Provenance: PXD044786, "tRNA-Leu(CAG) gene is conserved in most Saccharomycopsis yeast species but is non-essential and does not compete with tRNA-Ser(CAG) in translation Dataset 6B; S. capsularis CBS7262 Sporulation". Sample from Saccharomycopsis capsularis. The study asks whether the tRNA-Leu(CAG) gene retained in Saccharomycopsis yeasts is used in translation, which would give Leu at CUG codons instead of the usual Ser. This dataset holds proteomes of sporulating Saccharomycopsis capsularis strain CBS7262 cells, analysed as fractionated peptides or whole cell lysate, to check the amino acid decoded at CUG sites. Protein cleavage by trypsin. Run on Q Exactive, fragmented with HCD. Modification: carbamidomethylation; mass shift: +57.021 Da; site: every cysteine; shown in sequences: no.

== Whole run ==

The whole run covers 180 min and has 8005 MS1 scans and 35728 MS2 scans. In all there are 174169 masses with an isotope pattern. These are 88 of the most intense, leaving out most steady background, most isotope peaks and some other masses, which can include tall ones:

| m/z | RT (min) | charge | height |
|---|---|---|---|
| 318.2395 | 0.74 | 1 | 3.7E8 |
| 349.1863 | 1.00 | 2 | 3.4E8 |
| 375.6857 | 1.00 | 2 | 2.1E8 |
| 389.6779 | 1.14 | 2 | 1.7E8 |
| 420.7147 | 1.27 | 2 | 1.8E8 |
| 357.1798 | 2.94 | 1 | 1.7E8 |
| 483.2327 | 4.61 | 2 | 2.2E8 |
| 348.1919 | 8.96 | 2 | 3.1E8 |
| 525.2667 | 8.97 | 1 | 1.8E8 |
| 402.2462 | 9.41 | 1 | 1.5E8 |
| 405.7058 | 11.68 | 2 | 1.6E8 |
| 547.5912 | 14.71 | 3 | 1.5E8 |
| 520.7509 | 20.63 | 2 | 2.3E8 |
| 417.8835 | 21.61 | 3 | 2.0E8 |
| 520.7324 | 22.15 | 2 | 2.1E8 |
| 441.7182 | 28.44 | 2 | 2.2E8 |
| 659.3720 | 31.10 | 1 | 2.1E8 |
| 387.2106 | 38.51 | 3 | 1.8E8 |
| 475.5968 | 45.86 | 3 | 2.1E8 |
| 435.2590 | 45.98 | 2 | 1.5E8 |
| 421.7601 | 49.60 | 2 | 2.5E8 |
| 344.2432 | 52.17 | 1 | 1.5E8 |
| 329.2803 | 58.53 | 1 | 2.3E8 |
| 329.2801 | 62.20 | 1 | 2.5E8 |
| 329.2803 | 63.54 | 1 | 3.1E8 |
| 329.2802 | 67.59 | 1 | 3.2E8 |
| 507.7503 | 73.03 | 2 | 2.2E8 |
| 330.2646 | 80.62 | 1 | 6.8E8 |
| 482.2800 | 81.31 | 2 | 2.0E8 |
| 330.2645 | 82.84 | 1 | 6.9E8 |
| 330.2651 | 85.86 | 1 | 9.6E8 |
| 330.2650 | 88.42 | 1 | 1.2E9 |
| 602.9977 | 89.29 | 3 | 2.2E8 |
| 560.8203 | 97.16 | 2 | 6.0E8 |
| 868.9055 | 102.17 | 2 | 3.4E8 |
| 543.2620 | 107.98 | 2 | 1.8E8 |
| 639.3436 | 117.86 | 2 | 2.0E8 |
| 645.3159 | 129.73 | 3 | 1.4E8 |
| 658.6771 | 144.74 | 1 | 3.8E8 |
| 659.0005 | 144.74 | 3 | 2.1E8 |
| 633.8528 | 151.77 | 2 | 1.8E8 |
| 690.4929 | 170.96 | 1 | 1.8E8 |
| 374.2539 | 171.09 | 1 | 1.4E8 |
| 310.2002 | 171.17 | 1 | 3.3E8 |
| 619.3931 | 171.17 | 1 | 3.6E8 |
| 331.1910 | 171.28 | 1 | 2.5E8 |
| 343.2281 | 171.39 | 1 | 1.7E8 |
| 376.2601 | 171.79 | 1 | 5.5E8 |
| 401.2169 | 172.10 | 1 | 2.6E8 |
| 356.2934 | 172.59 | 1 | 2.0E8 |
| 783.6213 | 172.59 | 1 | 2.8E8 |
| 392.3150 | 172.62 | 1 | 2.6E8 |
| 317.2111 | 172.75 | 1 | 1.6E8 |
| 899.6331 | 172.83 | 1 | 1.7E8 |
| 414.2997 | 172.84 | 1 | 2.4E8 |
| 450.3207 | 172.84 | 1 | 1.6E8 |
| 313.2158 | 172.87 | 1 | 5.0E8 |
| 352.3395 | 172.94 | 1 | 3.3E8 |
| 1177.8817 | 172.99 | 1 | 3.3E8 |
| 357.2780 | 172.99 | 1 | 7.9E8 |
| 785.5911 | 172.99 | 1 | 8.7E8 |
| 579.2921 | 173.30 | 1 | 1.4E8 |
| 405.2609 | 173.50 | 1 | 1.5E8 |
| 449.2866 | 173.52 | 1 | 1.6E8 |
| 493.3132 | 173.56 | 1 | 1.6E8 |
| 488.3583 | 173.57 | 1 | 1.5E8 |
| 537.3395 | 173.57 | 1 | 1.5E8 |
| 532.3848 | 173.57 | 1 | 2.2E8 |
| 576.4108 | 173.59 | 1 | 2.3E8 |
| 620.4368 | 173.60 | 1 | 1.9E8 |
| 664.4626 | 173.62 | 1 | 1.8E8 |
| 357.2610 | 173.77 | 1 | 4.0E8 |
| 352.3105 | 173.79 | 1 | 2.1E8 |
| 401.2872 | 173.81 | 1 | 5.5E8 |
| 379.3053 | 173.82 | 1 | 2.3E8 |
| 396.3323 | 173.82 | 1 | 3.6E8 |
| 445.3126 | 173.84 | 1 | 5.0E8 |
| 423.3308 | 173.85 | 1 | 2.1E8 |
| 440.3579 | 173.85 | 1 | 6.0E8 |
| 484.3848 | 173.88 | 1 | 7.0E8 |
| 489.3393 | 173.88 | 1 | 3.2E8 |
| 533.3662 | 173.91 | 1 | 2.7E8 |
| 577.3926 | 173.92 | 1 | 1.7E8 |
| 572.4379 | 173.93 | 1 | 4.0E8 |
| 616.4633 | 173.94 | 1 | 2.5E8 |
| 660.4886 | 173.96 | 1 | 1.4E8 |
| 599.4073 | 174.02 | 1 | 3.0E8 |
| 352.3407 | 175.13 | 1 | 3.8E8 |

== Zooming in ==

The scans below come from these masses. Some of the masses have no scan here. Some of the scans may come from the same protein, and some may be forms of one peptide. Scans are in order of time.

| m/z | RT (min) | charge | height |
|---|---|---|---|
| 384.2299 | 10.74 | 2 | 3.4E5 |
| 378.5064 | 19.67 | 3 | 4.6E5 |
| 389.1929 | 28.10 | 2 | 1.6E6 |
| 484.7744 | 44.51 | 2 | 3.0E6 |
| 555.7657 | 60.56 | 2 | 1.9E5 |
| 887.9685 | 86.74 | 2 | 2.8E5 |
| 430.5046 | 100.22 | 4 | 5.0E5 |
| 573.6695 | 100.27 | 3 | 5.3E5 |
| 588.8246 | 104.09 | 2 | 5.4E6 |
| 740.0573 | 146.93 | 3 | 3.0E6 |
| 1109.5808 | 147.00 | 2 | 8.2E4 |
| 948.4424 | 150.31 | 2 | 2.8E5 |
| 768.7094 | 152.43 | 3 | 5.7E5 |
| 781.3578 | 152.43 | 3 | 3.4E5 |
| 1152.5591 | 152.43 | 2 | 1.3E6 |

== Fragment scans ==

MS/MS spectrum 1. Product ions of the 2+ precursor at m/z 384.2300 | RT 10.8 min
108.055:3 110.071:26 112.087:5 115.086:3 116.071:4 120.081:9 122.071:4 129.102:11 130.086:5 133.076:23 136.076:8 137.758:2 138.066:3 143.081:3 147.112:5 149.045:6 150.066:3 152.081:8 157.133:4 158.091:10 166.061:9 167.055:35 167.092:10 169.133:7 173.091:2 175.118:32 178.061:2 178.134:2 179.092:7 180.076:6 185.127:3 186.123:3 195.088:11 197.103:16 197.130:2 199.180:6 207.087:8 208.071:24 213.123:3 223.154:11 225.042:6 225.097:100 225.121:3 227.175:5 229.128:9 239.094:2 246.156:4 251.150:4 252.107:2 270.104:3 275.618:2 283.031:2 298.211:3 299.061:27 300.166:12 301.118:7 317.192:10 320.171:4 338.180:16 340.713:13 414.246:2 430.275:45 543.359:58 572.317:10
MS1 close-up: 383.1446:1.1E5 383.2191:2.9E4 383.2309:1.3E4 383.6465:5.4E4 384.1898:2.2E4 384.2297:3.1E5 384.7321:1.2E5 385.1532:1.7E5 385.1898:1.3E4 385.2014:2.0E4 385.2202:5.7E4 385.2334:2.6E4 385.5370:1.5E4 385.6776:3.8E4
Peak assignments:
175.118,y1
246.156,y2
317.192,y3
430.275,y4
543.359,y5
340.713,y6²⁺
225.097,b2
338.180,b3
158.091,y1-NH3
229.128,y2-NH3
300.166,y3-NH3
207.087,b2-H2O
320.171,b3-H2O
197.103,a2
115.086,internal AA-CO
143.081,internal AA
157.133,internal IA-CO
185.127,internal IA
199.180,internal II-CO
223.154,internal HI-CO
227.175,internal II
251.150,internal HI
298.211,internal IIA
110.071,Imm-H
112.087,Imm-R-NH3
Best hit: SHIIAAR
Certainty: 0.99

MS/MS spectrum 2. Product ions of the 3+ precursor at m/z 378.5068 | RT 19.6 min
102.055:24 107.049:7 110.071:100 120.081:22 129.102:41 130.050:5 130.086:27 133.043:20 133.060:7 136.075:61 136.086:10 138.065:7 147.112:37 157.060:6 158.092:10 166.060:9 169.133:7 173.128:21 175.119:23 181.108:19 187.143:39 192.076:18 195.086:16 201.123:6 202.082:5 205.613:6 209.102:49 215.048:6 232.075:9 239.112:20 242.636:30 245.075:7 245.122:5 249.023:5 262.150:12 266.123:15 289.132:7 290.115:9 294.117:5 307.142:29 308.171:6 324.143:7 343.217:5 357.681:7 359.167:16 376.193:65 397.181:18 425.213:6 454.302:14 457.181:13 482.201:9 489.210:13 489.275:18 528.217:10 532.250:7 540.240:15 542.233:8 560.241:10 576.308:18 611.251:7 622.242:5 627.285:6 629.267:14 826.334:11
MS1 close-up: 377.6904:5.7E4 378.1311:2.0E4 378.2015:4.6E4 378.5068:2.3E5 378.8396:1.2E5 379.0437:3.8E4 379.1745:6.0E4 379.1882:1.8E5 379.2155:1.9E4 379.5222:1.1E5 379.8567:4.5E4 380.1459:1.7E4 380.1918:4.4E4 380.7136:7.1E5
Peak assignments:
147.112,y1
307.142,y2
622.242,y5
826.334,y7
482.201,y8²⁺
308.171,b3
627.285,b6
129.102,y1-H2O
130.086,y1-NH3
289.132,y2-H2O
290.115,y2-NH3
489.210,y4-H2O
266.123,internal AHG
457.181,internal HGFD
102.055,Imm-E
110.071,Imm-H
120.081,Imm-F
133.043,Imm-C(cam)
Best hit: VAHGFDEACK
Certainty: 0.99

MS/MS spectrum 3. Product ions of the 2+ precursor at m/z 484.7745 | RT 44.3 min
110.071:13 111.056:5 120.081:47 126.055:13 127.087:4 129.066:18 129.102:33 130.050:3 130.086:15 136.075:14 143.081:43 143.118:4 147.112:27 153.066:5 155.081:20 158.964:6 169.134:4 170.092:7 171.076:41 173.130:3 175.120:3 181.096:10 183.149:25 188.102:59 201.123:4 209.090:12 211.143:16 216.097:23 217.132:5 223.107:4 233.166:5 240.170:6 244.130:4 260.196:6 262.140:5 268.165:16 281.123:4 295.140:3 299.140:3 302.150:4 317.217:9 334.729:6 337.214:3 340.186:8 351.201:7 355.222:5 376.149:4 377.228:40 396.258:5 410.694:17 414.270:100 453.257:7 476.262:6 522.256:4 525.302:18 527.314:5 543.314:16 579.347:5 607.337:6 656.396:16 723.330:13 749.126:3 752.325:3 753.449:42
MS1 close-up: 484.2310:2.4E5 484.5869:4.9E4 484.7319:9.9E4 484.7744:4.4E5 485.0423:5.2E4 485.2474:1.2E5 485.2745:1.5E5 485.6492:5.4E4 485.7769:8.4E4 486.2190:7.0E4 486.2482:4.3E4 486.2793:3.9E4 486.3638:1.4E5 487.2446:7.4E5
Peak assignments:
147.112,y1
260.196,y2
317.217,y3
414.270,y4
543.314,y5
656.396,y6
753.449,y7
377.228,y7²⁺
216.097,b2
129.102,y1-H2O
130.086,y1-NH3
396.258,y4-H2O
525.302,y5-H2O
295.140,b3-H2O
188.102,a2
476.262,prec-NH3²⁺
127.087,internal PG-CO
155.081,internal PG
183.149,internal PL-CO
211.143,internal PL
268.165,internal PGL
340.186,internal PLE
Best hit: NTPLEPGLK
Certainty: 0.99

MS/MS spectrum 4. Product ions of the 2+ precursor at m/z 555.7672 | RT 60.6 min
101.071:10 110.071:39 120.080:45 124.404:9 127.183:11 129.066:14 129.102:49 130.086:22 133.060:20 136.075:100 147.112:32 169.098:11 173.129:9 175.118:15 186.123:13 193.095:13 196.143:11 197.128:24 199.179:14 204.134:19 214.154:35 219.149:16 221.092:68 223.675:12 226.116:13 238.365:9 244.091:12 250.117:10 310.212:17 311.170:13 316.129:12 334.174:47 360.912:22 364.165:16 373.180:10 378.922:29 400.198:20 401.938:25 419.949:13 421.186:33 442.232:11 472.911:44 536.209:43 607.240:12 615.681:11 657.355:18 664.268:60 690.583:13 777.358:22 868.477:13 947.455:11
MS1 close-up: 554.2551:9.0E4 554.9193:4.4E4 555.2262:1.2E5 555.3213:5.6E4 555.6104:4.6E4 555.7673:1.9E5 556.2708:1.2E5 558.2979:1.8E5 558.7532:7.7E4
Peak assignments:
147.112,y1
204.134,y2
364.165,y3
421.186,y4
536.209,y5
607.240,y6
664.268,y7
777.358,y8
947.455,y10
221.092,b2
334.174,b3
129.102,y1-H2O
130.086,y1-NH3
186.123,y2-H2O
193.095,a2
101.071,internal GA-CO
129.066,internal GA
244.091,internal GAN[+0.9840]
136.075,Imm-Y
Best hit: YGLLGAN[+0.9840]GCGK
Certainty: 0.99

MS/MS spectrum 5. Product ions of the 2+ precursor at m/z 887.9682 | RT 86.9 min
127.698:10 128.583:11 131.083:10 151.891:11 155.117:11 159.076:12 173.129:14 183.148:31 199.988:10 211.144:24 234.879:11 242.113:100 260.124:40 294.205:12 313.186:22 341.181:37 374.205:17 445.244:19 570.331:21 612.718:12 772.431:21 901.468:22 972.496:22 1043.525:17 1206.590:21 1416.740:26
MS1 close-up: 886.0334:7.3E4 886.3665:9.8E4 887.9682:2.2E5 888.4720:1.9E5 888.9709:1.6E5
Peak assignments:
570.331,y5
772.431,y7
901.468,y8
972.496,y9
1043.525,y10
1206.590,y11
1416.740,y13
159.076,b2
260.124,b3
242.113,b3-H2O
341.181,b4-H2O
131.083,a2
183.148,internal PI-CO
211.144,internal PI
374.205,internal PIY
445.244,internal PIYA
Best hit: SATVPIYAAETTPANIR
Certainty: 0.99

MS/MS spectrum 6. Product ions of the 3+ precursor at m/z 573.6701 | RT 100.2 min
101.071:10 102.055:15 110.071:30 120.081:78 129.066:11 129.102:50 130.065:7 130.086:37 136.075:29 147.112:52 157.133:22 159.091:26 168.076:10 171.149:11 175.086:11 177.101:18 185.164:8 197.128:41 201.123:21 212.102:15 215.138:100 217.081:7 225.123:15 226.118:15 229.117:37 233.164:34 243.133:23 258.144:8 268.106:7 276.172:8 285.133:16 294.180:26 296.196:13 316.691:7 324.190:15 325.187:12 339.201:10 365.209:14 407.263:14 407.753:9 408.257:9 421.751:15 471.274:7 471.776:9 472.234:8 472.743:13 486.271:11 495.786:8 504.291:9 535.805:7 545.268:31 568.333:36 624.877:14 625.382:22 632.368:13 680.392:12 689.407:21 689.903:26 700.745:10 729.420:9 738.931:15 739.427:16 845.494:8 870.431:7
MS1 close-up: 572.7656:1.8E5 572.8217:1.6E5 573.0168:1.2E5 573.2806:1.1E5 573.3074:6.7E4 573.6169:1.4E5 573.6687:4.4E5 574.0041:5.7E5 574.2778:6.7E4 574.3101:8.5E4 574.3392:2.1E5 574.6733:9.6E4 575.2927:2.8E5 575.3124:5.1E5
Peak assignments:
147.112,y1
294.180,y2
407.263,y3
632.368,y5
316.691,y5²⁺
568.333,y9²⁺
624.877,y10²⁺
689.407,y11²⁺
738.931,y12²⁺
243.133,b2
129.102,y1-H2O
130.086,y1-NH3
276.172,y2-H2O
680.392,y11-H2O²⁺
225.123,b2-H2O
324.190,b3-H2O
535.805,b9-NH3²⁺
102.055,a1
215.138,a2
201.123,internal VE-CO
226.118,internal PQ
229.117,internal VE
339.201,internal PQL
486.271,internal PQLF
101.071,Imm-Q
110.071,Imm-H
120.081,Imm-F
689.903,y11²⁺ iso1
739.427,y12²⁺ iso1
Best hit: ELVELPLRHPQLFK
Certainty: 0.99

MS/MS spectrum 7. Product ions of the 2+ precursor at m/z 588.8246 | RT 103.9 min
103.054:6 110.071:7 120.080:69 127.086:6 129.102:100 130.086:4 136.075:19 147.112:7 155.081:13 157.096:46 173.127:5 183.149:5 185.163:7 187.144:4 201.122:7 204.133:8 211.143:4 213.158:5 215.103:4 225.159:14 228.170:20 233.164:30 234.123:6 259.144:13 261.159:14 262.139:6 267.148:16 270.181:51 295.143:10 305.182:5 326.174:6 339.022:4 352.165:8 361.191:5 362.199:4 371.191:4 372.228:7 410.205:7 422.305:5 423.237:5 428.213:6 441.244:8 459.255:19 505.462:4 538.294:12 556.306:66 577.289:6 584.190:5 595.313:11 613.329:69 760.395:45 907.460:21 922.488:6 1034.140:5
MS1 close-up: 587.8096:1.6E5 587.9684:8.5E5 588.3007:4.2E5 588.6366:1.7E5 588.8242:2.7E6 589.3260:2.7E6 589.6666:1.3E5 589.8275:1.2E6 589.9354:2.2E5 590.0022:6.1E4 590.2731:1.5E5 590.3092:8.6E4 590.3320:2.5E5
Peak assignments:
147.112,y1
204.133,y2
305.182,y3
362.199,y4
459.255,y5
556.306,y6
613.329,y7
760.395,y8
907.460,y9
157.096,b2
270.181,b3
130.086,y1-NH3
441.244,y5-H2O
538.294,y6-H2O
595.313,y7-H2O
129.102,a2
127.086,internal GP-CO
155.081,internal GP
185.163,internal VL-CO
213.158,internal VL
233.164,internal LF-CO
261.159,internal LF
267.148,internal FF-CO
295.143,internal FF
352.165,internal FFG
410.205,internal PPGTG
120.080,Imm-F
Best hit: GVLFFGPPGTGK
Certainty: 0.99

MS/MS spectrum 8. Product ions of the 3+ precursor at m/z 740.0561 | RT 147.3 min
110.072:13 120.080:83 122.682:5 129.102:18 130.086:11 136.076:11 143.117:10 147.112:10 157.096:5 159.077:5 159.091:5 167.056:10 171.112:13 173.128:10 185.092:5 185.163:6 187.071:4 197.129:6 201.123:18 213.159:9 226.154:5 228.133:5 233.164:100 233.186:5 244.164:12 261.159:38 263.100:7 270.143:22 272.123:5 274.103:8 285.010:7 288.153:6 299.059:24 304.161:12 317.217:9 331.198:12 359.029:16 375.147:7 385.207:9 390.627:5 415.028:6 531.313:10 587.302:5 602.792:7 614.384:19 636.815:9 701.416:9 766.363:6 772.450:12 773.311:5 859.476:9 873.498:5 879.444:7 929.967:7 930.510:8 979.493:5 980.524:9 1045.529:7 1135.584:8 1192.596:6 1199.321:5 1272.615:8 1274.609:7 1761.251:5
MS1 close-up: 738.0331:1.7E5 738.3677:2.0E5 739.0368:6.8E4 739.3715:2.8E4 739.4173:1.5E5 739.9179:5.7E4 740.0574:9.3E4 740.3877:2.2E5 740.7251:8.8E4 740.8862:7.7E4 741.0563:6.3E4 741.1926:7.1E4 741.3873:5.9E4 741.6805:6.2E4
Peak assignments:
147.112,y1
317.217,y3
614.384,y6
1135.584,y10
636.815,y11²⁺
879.444,y16²⁺
929.967,y17²⁺
979.493,y18²⁺
261.159,b2
129.102,y1-H2O
130.086,y1-NH3
233.164,a2
143.117,internal LG-CO
157.096,internal PS-CO
159.077,internal SA
171.112,internal LG
173.128,internal VT-CO
185.092,internal PS
185.163,internal IV-CO
187.071,internal AD
197.129,internal VP
201.123,internal VT
213.159,internal IV
263.100,internal DF
270.143,internal VTS-H2O
274.103,internal SAD
288.153,internal VTS
375.147,internal TSAD
110.072,Imm-H
120.080,Imm-F
Best hit: FIVTSADVIHDFCVPSLGLK
Certainty: 0.90

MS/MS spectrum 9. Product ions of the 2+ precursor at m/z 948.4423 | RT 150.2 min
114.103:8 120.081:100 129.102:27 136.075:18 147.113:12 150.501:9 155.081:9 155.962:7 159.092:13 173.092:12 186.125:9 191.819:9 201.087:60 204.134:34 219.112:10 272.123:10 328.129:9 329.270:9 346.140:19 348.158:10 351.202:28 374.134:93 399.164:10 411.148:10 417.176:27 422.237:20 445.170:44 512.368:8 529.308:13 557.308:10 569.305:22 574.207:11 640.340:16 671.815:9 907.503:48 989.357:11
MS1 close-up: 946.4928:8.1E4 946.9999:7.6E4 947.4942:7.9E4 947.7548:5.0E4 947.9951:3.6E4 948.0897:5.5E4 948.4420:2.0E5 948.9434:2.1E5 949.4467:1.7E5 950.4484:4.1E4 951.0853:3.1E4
Peak assignments:
147.113,y1
204.134,y2
351.202,y3
422.237,y4
569.305,y5
640.340,y6
907.503,y9
374.134,b3
445.170,b4
574.207,b5
129.102,y1-H2O
186.125,y2-H2O
346.140,a3
417.176,a4
155.081,internal PG
173.092,internal AT
201.087,internal AE
219.112,internal FA
272.123,internal AEA
557.308,internal PGLAFA
120.081,Imm-F
Best hit: [-17.0265]-QDFAEATNEPGLAFAFGK
Certainty: 0.99

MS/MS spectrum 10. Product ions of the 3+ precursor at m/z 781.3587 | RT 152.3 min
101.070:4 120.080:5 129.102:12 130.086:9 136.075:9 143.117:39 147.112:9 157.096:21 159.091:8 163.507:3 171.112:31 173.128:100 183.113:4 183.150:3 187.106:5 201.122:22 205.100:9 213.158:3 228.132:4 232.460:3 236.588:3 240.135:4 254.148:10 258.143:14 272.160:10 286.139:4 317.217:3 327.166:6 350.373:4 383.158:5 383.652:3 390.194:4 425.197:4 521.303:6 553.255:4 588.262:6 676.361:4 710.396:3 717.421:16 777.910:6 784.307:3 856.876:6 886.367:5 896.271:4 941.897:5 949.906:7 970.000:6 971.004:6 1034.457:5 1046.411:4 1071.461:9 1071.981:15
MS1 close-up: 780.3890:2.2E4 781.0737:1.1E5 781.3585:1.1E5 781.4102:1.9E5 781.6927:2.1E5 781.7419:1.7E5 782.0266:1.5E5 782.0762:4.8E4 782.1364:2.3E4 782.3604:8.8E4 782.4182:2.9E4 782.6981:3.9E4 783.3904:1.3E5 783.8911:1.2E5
Peak assignments:
147.112,y1
390.194,y3
553.255,y4
856.876,y13²⁺
949.906,y15²⁺
1071.461,y18²⁺
201.122,b2
258.143,b3
129.102,y1-H2O
130.086,y1-NH3
1034.457,y17-NH3²⁺
183.113,b2-H2O
240.135,b3-H2O
327.166,b4-H2O
173.128,a2
143.117,internal LG-CO
157.096,internal VG
171.112,internal LG
187.106,internal SV
286.139,internal VGE
136.075,Imm-Y
159.091,Imm-W
Best hit: SLGSVGEPIAPEIWEWYNEK, carrying a calcium ion in place of two protons (+37.947 Da) at an undetermined site
Certainty: 0.40

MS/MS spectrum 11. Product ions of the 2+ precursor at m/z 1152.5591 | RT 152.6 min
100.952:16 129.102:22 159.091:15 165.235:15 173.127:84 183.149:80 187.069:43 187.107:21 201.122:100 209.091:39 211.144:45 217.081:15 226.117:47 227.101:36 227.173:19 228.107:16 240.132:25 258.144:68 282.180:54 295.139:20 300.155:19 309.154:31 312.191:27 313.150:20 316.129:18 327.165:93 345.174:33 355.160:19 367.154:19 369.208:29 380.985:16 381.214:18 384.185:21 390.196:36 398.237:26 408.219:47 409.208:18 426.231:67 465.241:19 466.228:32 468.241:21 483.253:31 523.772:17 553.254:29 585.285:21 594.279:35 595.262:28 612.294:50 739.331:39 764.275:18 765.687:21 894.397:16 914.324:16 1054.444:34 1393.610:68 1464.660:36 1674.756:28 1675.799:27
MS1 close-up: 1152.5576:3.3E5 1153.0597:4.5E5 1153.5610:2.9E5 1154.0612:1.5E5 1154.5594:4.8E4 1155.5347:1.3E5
Peak assignments:
390.196,y3
553.254,y4
739.331,y5
1054.444,y7
1393.610,y10
1464.660,y11
201.122,b2
258.144,b3
345.174,b4
129.102,y1-H2O
240.132,b3-H2O
327.165,b4-H2O
426.231,b5-H2O
483.253,b6-H2O
612.294,b7-H2O
173.127,a2
282.180,internal PIA
159.091,Imm-W
Best hit: SLGSVGEPIAPEIWEWYNEK
Certainty: 0.90

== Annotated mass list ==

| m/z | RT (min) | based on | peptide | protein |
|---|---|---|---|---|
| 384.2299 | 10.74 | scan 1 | SHIIAAR | T-complex protein 1 subunit epsilon (A0AAV5QS21) |
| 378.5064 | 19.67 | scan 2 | VAHGFDEACK | T-complex protein 1 subunit epsilon (A0AAV5QS21) |
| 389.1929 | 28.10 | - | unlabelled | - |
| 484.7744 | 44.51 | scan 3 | NTPLEPGLK | AAA family ATPase (A0AAV5QSQ0) |
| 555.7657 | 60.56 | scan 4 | YGLLGAN[+0.9840]GCGK | ATP-binding cassette family ATPase (A0AAV5QRS6) |
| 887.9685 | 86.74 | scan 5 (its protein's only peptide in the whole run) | SATVPIYAAETTPANIR | Major facilitator superfamily (MFS) profile domain-containing protein (A0AAV5QMF7) (rests on one peptide) |
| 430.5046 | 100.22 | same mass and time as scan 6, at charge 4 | ELVELPLRHPQLFK | AAA family ATPase (A0AAV5QSQ0) |
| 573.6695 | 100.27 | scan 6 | ELVELPLRHPQLFK | AAA family ATPase (A0AAV5QSQ0) |
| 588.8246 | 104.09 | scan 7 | GVLFFGPPGTGK | AAA family ATPase (A0AAV5QSQ0) |
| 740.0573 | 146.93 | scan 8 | FIVTSADVIHDFCVPSLGLK | Cytochrome c oxidase polypeptide II (A0AAV5QWC0) |
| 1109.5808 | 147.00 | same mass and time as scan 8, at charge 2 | FIVTSADVIHDFCVPSLGLK | Cytochrome c oxidase polypeptide II (A0AAV5QWC0) |
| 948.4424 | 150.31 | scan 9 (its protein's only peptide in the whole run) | [-17.0265]-QDFAEATNEPGLAFAFGK | Aspartate protease (A0AAV5QRR2) (rests on one peptide) |
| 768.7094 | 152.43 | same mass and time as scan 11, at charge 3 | SLGSVGEPIAPEIWEWYNEK | Acetyl-coenzyme A synthetase (A0AAV5QWG8) |
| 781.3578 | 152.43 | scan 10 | SLGSVGEPIAPEIWEWYNEK with a calcium ion in place of two protons (+37.947 Da) (unlocalised) (only a guess) | Acetyl-coenzyme A synthetase (A0AAV5QWG8), if the peptide is right |
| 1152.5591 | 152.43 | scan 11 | SLGSVGEPIAPEIWEWYNEK | Acetyl-coenzyme A synthetase (A0AAV5QWG8) |

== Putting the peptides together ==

- Scans 1 and 2: 2 peptides of T-complex protein 1 subunit epsilon (DASC09_047060, A0AAV5QS21, Saccharomycopsis crataegensis). These scans cover residues 45-51 and 142-151 of its 569 residues.
- Scans 3, 6 and 7: 3 peptides of AAA family ATPase (DASC09_051780, A0AAV5QSQ0, Saccharomycopsis crataegensis). These scans cover residues 229-242, 524-535 and 674-682 of its 831 residues.